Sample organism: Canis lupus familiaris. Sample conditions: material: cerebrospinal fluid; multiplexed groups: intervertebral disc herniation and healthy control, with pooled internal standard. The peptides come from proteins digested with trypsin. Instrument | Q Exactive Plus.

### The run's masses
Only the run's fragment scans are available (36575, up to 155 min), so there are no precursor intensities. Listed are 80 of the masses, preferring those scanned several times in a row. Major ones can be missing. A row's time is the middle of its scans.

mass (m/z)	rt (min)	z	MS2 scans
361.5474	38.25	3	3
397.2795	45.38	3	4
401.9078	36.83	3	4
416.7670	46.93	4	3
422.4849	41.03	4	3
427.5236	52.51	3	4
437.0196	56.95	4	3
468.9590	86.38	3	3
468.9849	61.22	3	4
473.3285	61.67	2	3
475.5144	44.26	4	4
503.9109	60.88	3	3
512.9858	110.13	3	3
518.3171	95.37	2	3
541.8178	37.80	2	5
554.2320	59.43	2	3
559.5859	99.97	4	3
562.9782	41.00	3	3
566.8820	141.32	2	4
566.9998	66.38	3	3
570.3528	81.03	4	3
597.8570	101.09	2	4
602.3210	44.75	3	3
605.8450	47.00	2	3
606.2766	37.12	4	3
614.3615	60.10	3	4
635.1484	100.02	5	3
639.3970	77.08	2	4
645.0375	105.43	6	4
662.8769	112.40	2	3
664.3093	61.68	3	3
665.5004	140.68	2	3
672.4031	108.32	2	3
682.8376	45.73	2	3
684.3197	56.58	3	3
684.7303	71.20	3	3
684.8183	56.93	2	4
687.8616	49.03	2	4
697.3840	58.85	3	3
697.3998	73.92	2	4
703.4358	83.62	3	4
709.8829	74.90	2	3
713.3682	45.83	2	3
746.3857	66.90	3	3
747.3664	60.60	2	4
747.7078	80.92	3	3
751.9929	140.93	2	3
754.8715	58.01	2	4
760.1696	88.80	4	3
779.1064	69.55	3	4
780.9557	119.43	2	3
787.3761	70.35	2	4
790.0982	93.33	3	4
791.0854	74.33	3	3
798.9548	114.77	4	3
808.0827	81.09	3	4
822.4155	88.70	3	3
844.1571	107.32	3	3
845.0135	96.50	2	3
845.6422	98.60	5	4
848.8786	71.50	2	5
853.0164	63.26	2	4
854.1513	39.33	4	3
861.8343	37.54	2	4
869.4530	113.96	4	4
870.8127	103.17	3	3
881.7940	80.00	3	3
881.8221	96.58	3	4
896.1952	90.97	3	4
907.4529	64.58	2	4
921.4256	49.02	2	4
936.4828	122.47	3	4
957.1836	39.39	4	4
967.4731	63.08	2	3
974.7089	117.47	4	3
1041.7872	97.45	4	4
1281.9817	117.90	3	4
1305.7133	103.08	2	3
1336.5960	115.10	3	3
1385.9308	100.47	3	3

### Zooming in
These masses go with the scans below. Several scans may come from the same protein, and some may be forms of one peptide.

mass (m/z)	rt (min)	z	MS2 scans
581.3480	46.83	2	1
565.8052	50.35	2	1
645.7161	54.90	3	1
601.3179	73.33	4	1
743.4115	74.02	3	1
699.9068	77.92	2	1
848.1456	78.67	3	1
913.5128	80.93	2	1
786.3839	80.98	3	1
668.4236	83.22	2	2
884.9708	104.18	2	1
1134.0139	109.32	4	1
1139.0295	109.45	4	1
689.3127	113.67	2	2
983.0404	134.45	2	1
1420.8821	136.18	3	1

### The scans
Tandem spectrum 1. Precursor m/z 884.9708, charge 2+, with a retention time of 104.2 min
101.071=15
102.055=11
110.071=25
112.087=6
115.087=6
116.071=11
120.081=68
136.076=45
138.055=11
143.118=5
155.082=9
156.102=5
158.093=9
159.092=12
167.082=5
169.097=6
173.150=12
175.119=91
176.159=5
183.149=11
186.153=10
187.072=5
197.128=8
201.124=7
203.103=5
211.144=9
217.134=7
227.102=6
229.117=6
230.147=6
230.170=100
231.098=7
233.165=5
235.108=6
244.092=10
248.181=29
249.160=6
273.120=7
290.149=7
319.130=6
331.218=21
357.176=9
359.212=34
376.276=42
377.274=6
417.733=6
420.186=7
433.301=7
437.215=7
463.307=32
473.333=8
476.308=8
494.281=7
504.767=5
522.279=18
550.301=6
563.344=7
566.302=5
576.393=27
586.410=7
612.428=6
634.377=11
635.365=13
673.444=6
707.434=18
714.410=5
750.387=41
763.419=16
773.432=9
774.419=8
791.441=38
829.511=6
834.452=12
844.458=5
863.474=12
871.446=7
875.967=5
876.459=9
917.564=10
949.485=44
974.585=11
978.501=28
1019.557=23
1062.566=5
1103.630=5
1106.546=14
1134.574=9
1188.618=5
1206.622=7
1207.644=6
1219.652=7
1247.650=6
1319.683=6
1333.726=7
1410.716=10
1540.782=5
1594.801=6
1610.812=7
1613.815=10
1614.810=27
Suggested sequence: [TMT6plex]-EYLDIDQLIFDR (confidence 0.99)
Matched peaks: 101.071 (immonium Q) | 102.055 (immonium E) | 112.087 (immonium R-NH3) | 120.081 (immonium F) | 136.076 (immonium Y) | 158.093 (y1-NH3) | 175.119 (y1) | 201.124 (internal-LD-CO) | 229.117 (internal-LD) | 230.170 (intact tag) | 244.092 (internal-DQ) | 273.120 (y2-NH3) | 290.149 (y2) | 331.218 (a1) | 357.176 (internal-IDQ) | 359.212 (b1) | 420.186 (y3-NH3) | 437.215 (y3) | 494.281 (a2) | 522.279 (b2) | 550.301 (y4) | 635.365 (b3) | 750.387 (b4) | 773.432 (y6-H2O) | 774.419 (y6-NH3) | 791.441 (y6) | 863.474 (b5) | 875.967 (p-H2O²⁺) | 876.459 (p-NH3²⁺) | 978.501 (b6) | 1019.557 (y8) | 1106.546 (b7) | 1134.574 (y9) | 1219.652 (b8) | 1247.650 (y10) | 1410.716 (y11) | 1594.801 (b11)

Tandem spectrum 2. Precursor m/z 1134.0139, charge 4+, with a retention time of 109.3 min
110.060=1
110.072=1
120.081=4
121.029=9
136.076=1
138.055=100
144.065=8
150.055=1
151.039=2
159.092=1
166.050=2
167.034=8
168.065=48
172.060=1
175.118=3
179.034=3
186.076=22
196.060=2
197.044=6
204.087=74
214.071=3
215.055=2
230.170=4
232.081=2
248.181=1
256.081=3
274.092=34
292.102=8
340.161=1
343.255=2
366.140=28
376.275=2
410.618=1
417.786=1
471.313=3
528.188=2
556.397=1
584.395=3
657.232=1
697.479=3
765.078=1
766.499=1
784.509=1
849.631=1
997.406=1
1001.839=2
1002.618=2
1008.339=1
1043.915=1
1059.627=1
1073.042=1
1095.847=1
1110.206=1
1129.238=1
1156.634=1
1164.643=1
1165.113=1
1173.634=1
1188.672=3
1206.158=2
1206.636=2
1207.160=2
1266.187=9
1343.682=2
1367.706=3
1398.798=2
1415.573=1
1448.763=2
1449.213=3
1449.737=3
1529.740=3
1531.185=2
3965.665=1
Suggested sequence: [TMT6plex]-IQLLSFAGEPLPQN[Glycan:HexNAc4Hex5NeuAc2]SSLER (confidence 0.90)
Matched peaks: 120.081 (immonium F) | 138.055 (HexNAc fragment oxonium) | 144.065 (HexNAc fragment oxonium) | 168.065 (HexNAc-2H2O oxonium) | 175.118 (y1) | 186.076 (HexNAc-H2O oxonium) | 204.087 (HexNAc oxonium) | 230.170 (intact tag) | 274.092 (NeuAc-H2O oxonium) | 292.102 (NeuAc oxonium) | 340.161 (internal-PQN) | 343.255 (b1) | 366.140 (HexHexNAc oxonium) | 471.313 (b2) | 528.188 (Hex2HexNAc oxonium) | 556.397 (a3) | 584.395 (b3) | 657.232 (HexHexNAcNeuAc oxonium) | 697.479 (b4) | 766.499 (b5-H2O) | 784.509 (b5) | 1002.618 (b7) | 1059.627 (b8) | 1164.643 (Y0²⁺) | 1188.672 (b9) | 1266.187 (Y1²⁺) | 1367.706 (Y2²⁺) | 1398.798 (b11) | 1448.763 (Y3²⁺)

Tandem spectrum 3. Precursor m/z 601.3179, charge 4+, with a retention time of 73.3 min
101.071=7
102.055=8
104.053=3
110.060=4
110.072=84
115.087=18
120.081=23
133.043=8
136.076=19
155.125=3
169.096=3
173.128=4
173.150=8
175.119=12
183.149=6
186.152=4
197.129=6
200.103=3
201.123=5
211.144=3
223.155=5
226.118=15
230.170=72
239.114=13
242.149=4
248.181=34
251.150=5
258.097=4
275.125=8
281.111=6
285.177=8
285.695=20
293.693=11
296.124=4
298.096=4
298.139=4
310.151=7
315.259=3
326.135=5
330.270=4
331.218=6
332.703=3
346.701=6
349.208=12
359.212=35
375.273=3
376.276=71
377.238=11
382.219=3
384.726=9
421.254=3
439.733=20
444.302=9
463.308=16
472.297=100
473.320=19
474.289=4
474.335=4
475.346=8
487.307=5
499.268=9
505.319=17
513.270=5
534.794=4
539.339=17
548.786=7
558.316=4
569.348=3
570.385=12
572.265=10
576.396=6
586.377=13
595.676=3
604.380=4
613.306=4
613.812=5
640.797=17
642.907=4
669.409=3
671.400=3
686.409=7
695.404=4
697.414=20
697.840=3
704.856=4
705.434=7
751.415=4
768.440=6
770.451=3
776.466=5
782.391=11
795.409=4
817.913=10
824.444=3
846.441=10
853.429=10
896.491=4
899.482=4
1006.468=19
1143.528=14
Suggested sequence: [TMT6plex]-ELPQAAGLLHHC[Carbamidomethyl]C[Carbamidomethyl]FYK[TMT6plex] (confidence 0.99)
Matched peaks: 101.071 (immonium Q) | 102.055 (immonium E) | 110.072 (immonium H) | 120.081 (immonium F) | 133.043 (immonium C(cam)) | 136.076 (immonium Y) | 183.149 (internal-LP-CO) | 200.103 (internal-QA) | 211.144 (internal-LP) | 223.155 (internal-LH-CO) | 226.118 (internal-PQ) | 230.170 (intact tag) | 242.149 (internal-AGL) | 251.150 (internal-LH) | 275.125 (internal-HH) | 298.096 (internal-HC[Carbamidomethyl]) | 331.218 (a1) | 359.212 (b1) | 376.276 (y1) | 421.254 (internal-GLLH) | 444.302 (a2) | 472.297 (b2) | 539.339 (y2) | 569.348 (b3) | 572.265 (y6²⁺) | 640.797 (y7²⁺) | 669.409 (a4) | 686.409 (y3) | 697.414 (b4) | 751.415 (b5-NH3) | 768.440 (b5) | 782.391 (y10²⁺) | 817.913 (y11²⁺) | 846.441 (y4) | 853.429 (y12²⁺) | 1006.468 (y5) | 1143.528 (y6)

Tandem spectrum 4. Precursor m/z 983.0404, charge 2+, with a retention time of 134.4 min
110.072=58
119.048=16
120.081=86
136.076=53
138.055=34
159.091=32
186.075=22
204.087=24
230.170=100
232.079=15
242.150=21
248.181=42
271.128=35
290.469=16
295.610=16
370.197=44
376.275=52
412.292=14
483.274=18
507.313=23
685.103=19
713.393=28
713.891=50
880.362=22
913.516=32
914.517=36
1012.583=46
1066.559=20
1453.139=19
Suggested sequence: no reliable match

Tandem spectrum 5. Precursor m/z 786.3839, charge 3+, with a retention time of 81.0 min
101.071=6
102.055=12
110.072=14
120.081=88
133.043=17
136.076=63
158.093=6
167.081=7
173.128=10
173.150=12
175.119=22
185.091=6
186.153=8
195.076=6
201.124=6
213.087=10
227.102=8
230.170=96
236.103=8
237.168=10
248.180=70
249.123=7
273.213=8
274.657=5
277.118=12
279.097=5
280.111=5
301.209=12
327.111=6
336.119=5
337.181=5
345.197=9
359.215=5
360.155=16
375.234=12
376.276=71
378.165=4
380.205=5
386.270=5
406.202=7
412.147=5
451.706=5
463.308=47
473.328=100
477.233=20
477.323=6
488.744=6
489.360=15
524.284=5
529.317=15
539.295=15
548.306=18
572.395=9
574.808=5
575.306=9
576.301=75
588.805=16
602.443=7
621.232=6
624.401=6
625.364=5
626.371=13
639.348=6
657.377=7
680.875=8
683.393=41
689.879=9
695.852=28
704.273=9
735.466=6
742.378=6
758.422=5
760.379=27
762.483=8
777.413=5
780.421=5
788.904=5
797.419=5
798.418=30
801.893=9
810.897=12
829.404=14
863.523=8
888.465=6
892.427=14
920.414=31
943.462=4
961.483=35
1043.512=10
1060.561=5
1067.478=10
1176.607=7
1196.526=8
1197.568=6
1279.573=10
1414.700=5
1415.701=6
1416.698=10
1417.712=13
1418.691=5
Suggested sequence: [TMT6plex]-SC[Carbamidomethyl]VPSC[Carbamidomethyl]FETVYDGYSK[TMT6plex] (confidence 0.90)
Matched peaks: 102.055 (immonium E) | 120.081 (immonium F) | 133.043 (immonium C(cam)) | 136.076 (immonium Y) | 167.081 (internal-PS-H2O) | 173.128 (internal-TV-CO) | 185.091 (internal-PS) | 201.124 (internal-TV) | 230.170 (intact tag) | 249.123 (internal-FE-CO) | 277.118 (internal-FE) | 279.097 (internal-YD) | 336.119 (internal-YDG) | 360.155 (internal-FET-H2O) | 376.276 (y1) | 378.165 (internal-FET) | 463.308 (y2) | 477.233 (b2) | 548.306 (a3) | 576.301 (b3) | 621.232 (internal-PSC[Carbamidomethyl]FE) | 626.371 (y3) | 683.393 (y4) | 742.378 (b5-H2O) | 760.379 (b5) | 798.418 (y5) | 892.427 (a6) | 920.414 (b6) | 961.483 (y6) | 1067.478 (b7) | 1196.526 (b8) | 1279.573 (b9-H2O)
Likely co-fragmented peptide: [TMT6plex]-AIDQYTFELSR/2 at m/z 786.42, with 175.119 (y1) | 375.234 (y3) | 529.317 (b3) | 657.377 (b4) | 1043.512 (y8)

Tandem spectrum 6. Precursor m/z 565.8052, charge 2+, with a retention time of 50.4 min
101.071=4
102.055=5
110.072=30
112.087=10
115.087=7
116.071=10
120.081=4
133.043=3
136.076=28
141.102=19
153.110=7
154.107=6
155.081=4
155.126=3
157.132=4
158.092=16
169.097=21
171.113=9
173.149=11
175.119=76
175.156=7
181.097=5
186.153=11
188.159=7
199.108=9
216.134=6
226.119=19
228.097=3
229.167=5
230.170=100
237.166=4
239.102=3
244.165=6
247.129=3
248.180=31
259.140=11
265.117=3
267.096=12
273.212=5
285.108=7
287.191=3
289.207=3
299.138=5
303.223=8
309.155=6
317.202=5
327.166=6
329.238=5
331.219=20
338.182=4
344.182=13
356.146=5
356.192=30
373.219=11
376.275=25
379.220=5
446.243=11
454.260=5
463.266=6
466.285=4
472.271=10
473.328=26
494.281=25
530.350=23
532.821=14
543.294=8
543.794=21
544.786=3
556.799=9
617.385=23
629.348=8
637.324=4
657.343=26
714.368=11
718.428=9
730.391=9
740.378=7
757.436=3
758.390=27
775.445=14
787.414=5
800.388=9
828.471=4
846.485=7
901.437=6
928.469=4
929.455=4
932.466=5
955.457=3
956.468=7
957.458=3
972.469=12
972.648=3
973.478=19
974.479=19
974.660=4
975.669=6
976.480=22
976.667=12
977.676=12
Suggested sequence: [TMT6plex]-TYYTPTR (confidence 0.95)
Matched peaks: 112.087 (immonium R-NH3) | 136.076 (immonium Y) | 158.092 (y1-NH3) | 175.119 (y1) | 230.170 (intact tag) | 259.140 (y2-NH3) | 303.223 (a1) | 331.219 (b1) | 356.192 (y3-NH3) | 373.219 (y3) | 466.285 (a2) | 494.281 (b2) | 556.799 (p-H2O²⁺) | 629.348 (a3) | 637.324 (y5) | 657.343 (b3) | 730.391 (a4) | 740.378 (b4-H2O) | 758.390 (b4) | 800.388 (y6)

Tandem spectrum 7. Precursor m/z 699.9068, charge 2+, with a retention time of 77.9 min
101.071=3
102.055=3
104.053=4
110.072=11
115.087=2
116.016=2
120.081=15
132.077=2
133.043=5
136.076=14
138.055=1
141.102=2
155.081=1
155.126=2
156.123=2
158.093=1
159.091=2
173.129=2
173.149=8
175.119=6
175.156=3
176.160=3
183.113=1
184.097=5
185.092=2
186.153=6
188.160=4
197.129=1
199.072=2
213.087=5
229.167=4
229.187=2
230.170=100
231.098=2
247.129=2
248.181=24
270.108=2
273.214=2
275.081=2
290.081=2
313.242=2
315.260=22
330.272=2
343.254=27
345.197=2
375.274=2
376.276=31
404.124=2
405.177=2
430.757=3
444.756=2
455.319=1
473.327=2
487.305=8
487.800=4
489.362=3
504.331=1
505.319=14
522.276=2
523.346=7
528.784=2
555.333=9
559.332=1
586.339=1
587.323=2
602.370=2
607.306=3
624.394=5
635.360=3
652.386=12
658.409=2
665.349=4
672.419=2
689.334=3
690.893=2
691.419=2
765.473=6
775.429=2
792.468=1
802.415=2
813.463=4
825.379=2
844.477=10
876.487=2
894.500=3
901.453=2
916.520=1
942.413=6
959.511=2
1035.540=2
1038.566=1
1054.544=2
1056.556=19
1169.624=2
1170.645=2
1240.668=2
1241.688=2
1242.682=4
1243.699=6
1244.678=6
Suggested sequence: [TMT6plex]-LPDGYTFK[TMT6plex] (confidence 0.98)
Matched peaks: 120.081 (immonium F) | 136.076 (immonium Y) | 230.170 (intact tag) | 270.108 (internal-PDG) | 315.260 (a1) | 343.254 (b1) | 376.276 (y1) | 523.346 (y2) | 528.784 (y7²⁺) | 555.333 (b3) | 624.394 (y3) | 690.893 (p-H2O²⁺) | 775.429 (b5) | 844.477 (y5) | 959.511 (y6) | 1056.556 (y7)

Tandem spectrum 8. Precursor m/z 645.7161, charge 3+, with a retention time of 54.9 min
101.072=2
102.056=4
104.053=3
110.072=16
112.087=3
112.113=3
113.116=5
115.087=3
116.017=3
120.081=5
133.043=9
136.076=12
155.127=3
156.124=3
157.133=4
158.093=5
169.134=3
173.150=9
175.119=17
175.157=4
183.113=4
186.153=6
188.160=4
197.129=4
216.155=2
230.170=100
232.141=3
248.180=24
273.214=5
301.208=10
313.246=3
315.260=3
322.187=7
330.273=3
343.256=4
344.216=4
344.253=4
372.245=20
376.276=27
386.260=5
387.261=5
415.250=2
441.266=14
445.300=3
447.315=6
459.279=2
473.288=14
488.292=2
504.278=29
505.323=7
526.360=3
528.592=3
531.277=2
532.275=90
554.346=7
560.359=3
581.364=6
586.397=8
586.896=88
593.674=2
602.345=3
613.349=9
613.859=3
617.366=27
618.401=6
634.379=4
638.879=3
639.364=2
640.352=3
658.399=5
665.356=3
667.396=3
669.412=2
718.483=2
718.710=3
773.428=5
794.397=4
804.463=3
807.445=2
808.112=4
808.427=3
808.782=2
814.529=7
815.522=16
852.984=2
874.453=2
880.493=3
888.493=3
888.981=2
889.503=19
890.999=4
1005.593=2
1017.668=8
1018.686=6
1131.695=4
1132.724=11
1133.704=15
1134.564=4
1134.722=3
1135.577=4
Suggested sequence: [TMT6plex]-ITVDDK[TMT6plex]HYQK[TMT6plex] isolated at M+1 (confidence 0.80)
Matched peaks: 101.072 (immonium Q) | 110.072 (immonium H) | 136.076 (immonium Y) | 230.170 (intact tag) | 315.260 (a1) | 343.256 (b1) | 376.276 (y1) | 581.364 (y5²⁺) | 634.379 (b7²⁺) | 638.879 (y6²⁺) | 658.399 (b4) | 667.396 (y3) | 773.428 (b5) | 804.463 (y4)

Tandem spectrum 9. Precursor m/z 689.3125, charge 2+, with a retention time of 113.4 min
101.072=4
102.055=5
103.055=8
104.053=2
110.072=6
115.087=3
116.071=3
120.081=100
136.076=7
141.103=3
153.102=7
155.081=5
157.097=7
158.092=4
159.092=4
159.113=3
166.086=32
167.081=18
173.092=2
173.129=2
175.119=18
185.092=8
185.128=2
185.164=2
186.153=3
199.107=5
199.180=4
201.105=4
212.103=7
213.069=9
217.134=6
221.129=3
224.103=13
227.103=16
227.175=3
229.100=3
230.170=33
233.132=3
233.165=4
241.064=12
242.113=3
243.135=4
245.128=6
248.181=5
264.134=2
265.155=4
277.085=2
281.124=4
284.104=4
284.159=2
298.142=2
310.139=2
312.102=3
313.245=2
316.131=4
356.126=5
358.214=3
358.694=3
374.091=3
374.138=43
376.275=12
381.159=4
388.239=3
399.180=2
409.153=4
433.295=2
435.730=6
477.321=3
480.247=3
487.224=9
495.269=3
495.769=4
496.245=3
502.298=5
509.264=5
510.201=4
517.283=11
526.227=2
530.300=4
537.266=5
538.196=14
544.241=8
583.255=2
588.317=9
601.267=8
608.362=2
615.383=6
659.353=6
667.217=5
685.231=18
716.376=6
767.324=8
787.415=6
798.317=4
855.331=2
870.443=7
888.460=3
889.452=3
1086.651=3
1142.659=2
Suggested sequence: unknown

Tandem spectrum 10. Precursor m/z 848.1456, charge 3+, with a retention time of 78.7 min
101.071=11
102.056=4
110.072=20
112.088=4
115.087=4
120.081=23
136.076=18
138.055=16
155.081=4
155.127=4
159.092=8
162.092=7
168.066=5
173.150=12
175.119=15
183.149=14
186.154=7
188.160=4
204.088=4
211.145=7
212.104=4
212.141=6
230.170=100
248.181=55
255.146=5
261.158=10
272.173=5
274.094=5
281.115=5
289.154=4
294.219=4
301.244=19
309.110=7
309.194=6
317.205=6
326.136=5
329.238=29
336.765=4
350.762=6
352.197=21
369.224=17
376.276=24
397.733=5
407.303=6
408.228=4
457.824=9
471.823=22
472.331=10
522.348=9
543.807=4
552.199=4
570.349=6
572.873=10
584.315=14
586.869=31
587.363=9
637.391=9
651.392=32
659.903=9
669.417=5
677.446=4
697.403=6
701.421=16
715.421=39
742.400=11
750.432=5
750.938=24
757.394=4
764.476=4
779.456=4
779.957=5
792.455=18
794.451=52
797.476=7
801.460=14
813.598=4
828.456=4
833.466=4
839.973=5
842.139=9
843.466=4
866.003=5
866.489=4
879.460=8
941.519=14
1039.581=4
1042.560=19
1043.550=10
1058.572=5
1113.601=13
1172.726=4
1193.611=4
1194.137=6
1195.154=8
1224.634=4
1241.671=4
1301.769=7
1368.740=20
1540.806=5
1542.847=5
Suggested sequence: [TMT6plex]-K[TMT6plex]LLETEEQATFPLGGTPPR (confidence 0.99)
Matched peaks: 101.071 (immonium Q) | 102.056 (immonium E) | 112.088 (immonium R-NH3) | 120.081 (immonium F) | 175.119 (y1) | 183.149 (internal-PL-CO) | 211.145 (internal-PL) | 230.170 (intact tag) | 255.146 (y2-NH3) | 272.173 (y2) | 294.219 (b1²⁺) | 350.762 (b2²⁺) | 352.197 (y3-NH3) | 369.224 (y3) | 397.733 (y8²⁺) | 407.303 (b3²⁺) | 471.823 (b4²⁺) | 522.348 (b5²⁺) | 584.315 (y6) | 586.869 (b6²⁺) | 651.392 (b7²⁺) | 697.403 (y7) | 715.421 (b8²⁺) | 750.938 (b9²⁺) | 792.455 (b10-H2O²⁺) | 794.451 (y8) | 801.460 (b10²⁺) | 813.598 (b3) | 842.139 (p-H2O³⁺) | 866.003 (b11-H2O²⁺) | 866.489 (b11-NH3²⁺) | 941.519 (y9) | 1042.560 (y10) | 1113.601 (y11) | 1172.726 (b6) | 1224.634 (y12-NH3) | 1241.671 (y12) | 1301.769 (b7)

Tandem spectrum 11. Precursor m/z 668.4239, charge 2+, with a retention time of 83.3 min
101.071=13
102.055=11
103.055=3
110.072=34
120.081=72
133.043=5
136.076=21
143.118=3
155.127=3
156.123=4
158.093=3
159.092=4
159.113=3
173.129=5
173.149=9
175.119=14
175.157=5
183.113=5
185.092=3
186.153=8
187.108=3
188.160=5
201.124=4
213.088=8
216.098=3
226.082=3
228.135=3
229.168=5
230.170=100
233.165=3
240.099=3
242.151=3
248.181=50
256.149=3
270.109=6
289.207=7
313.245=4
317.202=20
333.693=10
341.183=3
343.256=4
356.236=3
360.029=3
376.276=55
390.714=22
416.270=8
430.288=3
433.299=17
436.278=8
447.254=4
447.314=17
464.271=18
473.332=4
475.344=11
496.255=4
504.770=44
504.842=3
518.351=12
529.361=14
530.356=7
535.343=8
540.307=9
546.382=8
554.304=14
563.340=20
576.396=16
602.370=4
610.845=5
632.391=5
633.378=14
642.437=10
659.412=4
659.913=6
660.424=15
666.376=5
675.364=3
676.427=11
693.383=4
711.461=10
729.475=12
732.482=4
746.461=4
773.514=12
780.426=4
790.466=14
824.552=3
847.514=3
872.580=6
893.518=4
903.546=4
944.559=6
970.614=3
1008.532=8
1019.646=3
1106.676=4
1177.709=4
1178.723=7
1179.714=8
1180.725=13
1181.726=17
Suggested sequence: [TMT6plex]-SFVLNLGK[TMT6plex] (confidence 0.99)
Matched peaks: 120.081 (immonium F) | 230.170 (intact tag) | 289.207 (a1) | 317.202 (b1) | 376.276 (y1) | 416.270 (y2-NH3) | 433.299 (y2) | 436.278 (a2) | 464.271 (b2) | 529.361 (y3-NH3) | 535.343 (a3) | 546.382 (y3) | 563.340 (b3) | 659.412 (p-H2O²⁺) | 659.913 (p-NH3²⁺) | 660.424 (y4) | 676.427 (b4) | 773.514 (y5) | 790.466 (b5) | 872.580 (y6) | 903.546 (b6) | 1019.646 (y7)
Likely co-fragmented peptide: [TMT6plex]-SVIISIQSPDGVTVK[TMT6plex]/3 at m/z 667.74, with 475.344 (y2) | 576.396 (y3) | 642.437 (b4) | 729.475 (b5) | 732.482 (y5) | 847.514 (y6) | 944.559 (y7) | 970.614 (b7)

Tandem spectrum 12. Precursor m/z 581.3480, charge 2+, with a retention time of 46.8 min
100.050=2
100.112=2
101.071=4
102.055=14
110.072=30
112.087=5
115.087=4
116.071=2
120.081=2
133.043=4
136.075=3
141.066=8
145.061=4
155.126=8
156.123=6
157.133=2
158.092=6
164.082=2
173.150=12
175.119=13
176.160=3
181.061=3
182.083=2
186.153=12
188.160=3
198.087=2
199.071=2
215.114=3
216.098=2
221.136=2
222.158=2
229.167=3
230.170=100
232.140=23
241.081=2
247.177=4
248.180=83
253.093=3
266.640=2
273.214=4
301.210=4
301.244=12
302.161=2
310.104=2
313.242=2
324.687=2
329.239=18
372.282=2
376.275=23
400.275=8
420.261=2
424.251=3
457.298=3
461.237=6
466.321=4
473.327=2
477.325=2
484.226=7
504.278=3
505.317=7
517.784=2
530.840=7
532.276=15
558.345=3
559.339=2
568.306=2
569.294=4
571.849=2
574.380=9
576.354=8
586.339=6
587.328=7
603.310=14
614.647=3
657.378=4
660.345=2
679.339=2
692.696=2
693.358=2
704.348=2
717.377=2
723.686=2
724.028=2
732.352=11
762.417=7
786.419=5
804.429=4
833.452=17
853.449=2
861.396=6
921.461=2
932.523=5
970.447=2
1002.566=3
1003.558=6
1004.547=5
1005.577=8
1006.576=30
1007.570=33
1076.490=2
Suggested sequence: [TMT6plex]-VAGEAEK[TMT6plex] (confidence 0.99)
Matched peaks: 102.055 (immonium E) | 230.170 (intact tag) | 301.244 (a1) | 329.239 (b1) | 372.282 (a2) | 376.275 (y1) | 400.275 (b2) | 457.298 (b3) | 505.317 (y2) | 558.345 (y3-H2O) | 576.354 (y3) | 586.339 (b4) | 657.378 (b5) | 762.417 (y5) | 786.419 (b6) | 833.452 (y6)

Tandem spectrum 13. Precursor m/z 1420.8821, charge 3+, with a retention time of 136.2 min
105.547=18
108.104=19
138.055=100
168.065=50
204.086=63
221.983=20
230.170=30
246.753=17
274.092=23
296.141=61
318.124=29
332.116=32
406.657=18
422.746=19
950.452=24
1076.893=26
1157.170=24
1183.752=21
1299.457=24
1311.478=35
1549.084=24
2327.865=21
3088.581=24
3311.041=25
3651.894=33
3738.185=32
Suggested sequence: no peptide assigned

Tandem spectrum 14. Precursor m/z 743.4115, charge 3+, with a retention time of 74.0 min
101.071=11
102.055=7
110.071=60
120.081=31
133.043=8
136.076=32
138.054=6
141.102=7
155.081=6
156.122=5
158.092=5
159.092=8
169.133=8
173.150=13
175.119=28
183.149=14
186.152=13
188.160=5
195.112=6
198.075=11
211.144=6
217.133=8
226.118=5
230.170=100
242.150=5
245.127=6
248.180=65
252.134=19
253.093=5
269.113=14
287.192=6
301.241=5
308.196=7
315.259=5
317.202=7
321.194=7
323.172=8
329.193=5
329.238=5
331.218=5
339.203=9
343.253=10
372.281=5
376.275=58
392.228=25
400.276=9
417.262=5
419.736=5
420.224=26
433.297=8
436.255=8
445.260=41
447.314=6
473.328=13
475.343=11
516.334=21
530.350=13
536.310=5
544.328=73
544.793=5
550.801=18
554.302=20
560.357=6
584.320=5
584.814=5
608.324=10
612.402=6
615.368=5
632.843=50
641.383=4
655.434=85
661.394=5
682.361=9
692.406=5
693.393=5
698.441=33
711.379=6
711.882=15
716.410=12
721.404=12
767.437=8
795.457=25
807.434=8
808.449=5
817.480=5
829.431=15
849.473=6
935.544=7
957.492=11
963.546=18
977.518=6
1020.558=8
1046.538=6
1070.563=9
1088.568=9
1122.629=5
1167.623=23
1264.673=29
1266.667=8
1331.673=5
Suggested sequence: [TMT6plex]-SQVPPGPAPPLQFQPQGPR isolated at M+1 (confidence 0.99)
Matched peaks: 101.071 (immonium Q) | 120.081 (immonium F) | 158.092 (y1-NH3) | 175.119 (y1) | 226.118 (internal-GPA) | 230.170 (intact tag) | 252.134 (internal-PPG) | 308.196 (internal-PPL) | 317.202 (b1) | 323.172 (internal-PGPA) | 329.193 (y3) | 339.203 (internal-PLQ) | 417.262 (a2) | 420.224 (internal-PPGPA) | 436.255 (internal-PPLQ) | 445.260 (b2) | 516.334 (a3) | 544.328 (b3) | 554.302 (y5) | 584.320 (y10²⁺) | 632.843 (y11²⁺) | 641.383 (b4) | 682.361 (y6) | 711.379 (internal-PPLQFQ) | 721.404 (b5-NH3) | 795.457 (b6) | 829.431 (y7) | 935.544 (a8) | 957.492 (y8) | 963.546 (b8) | 1070.563 (y9) | 1167.623 (y10) | 1264.673 (y11)

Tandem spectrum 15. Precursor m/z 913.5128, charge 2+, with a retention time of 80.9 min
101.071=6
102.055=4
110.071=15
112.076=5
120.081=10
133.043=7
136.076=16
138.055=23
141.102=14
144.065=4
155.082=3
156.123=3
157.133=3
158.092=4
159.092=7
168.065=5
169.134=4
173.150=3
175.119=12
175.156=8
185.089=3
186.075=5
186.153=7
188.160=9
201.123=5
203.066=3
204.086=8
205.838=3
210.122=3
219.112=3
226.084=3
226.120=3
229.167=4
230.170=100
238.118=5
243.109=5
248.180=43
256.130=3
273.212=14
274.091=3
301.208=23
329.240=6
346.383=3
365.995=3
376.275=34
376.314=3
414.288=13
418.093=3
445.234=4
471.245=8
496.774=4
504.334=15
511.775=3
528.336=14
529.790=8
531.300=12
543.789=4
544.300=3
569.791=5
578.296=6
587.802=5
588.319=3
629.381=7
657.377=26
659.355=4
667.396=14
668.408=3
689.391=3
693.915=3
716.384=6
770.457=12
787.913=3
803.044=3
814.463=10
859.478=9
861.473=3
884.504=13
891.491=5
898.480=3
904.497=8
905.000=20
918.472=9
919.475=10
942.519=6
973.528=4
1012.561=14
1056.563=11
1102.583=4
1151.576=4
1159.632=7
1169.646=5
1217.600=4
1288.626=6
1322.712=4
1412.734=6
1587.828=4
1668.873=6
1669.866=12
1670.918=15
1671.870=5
Suggested sequence: [TMT6plex]-ALNEINQFYQK[TMT6plex] (confidence 0.99)
Matched peaks: 101.071 (immonium Q) | 102.055 (immonium E) | 120.081 (immonium F) | 136.076 (immonium Y) | 230.170 (intact tag) | 273.212 (a1) | 301.208 (b1) | 376.275 (y1) | 414.288 (b2) | 504.334 (y2) | 528.336 (b3) | 629.381 (a4) | 657.377 (b4) | 667.396 (y3) | 770.457 (b5) | 814.463 (y4) | 884.504 (b6) | 904.497 (p-H2O²⁺) | 905.000 (p-NH3²⁺) | 942.519 (y5) | 1012.561 (b7) | 1056.563 (y6) | 1159.632 (b8) | 1169.646 (y7) | 1412.734 (y9)

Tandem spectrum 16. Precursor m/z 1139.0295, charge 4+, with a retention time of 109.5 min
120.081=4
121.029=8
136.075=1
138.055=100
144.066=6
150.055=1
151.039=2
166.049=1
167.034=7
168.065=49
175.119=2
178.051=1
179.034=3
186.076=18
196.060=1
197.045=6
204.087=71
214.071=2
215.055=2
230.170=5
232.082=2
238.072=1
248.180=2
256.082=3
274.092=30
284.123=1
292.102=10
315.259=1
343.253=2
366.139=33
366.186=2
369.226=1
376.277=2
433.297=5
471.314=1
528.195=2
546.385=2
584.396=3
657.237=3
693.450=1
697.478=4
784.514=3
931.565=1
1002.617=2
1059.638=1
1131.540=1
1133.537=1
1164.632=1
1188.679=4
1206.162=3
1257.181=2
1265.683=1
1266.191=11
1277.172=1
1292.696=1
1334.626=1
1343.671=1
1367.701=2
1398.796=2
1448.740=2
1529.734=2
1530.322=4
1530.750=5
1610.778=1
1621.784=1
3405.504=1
Suggested sequence: [TMT6plex]-IQLLSFAGEPLPQNSSLER plus an N-glycan near 2223 Da; its composition is open, taking the precursor as the M+2 isotope peak (confidence 0.90)
Matched peaks: 120.081 (immonium F) | 138.055 (HexNAc fragment oxonium) | 144.066 (HexNAc fragment oxonium) | 168.065 (HexNAc-2H2O oxonium) | 175.119 (y1) | 186.076 (HexNAc-H2O oxonium) | 204.087 (HexNAc oxonium) | 230.170 (intact tag) | 284.123 (internal-GEP) | 315.259 (a1) | 343.253 (b1) | 366.139 (HexHexNAc oxonium) | 471.314 (b2) | 528.195 (Hex2HexNAc oxonium) | 584.396 (b3) | 697.478 (b4) | 784.514 (b5) | 931.565 (b6) | 1002.617 (b7) | 1059.638 (b8) | 1164.632 (Y0²⁺) | 1188.679 (b9) | 1266.191 (Y1²⁺) | 1367.701 (Y2²⁺) | 1398.796 (b11) | 1448.740 (Y3²⁺) | 1610.778 (Y5²⁺)

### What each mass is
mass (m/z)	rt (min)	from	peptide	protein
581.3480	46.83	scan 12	[TMT6plex]-VAGEAEK[TMT6plex]	FCN2
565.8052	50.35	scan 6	[TMT6plex]-TYYTPTR	Ly-6/neurotoxin-like protein 1 (A0A8C0S5P9)
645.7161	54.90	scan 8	[TMT6plex]-ITVDDK[TMT6plex]HYQK[TMT6plex] isolated at M+1 (uncertain)	CSN1S2 of Bos taurus, a contaminant, if the peptide is right
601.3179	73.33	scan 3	[TMT6plex]-ELPQAAGLLHHC[Carbamidomethyl]C[Carbamidomethyl]FYK[TMT6plex]	Amine oxidase (A0A8C0RAG5)
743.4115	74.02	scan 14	[TMT6plex]-SQVPPGPAPPLQFQPQGPR isolated at M+1	Amine oxidase (A0A8C0RAG5)
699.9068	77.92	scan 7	[TMT6plex]-LPDGYTFK[TMT6plex]	LGALS1
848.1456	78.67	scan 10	[TMT6plex]-K[TMT6plex]LLETEEQATFPLGGTPPR	Amine oxidase (A0A8C0RAG5)
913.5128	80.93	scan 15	[TMT6plex]-ALNEINQFYQK[TMT6plex]	CSN1S2 of Bos taurus, a contaminant
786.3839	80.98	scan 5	[TMT6plex]-SC[Carbamidomethyl]VPSC[Carbamidomethyl]FETVYDGYSK[TMT6plex]	Ly-6/neurotoxin-like protein 1 (A0A8C0S5P9)
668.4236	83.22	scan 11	[TMT6plex]-SFVLNLGK[TMT6plex]	LGALS1
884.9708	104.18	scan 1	[TMT6plex]-EYLDIDQLIFDR	Amine oxidase (A0A8C0RAG5)
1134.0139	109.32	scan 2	[TMT6plex]-IQLLSFAGEPLPQN[Glycan:HexNAc4Hex5NeuAc2]SSLER	Amine oxidase (A0A8C0RAG5)
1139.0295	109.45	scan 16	[TMT6plex]-IQLLSFAGEPLPQNSSLER carrying about 2223 Da of N-glycan of unsettled composition, taking the precursor as the M+2 isotope peak	Amine oxidase (A0A8C0RAG5)
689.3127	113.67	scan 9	unknown	-
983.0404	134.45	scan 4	unknown	-
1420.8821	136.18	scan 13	unknown	-

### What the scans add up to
- Scans 1, 2, 3, 10, 14 and 16: 5 peptides of Amine oxidase (A0A8C0RAG5). These scans cover residues 226-253, 355-373, 618-636 and 656-674 of its 814 residues.
- Scans 5 and 6: 2 peptides of Ly-6/neurotoxin-like protein 1 (LOC119864752, A0A8C0S5P9). These scans cover residues 51-57 and 63-78 of its 116 residues.
- Scans 7 and 11: 2 peptides of Galectin (LGALS1, A0A8P0SV03). These scans cover residues 91-98 and 162-169 of its 196 residues.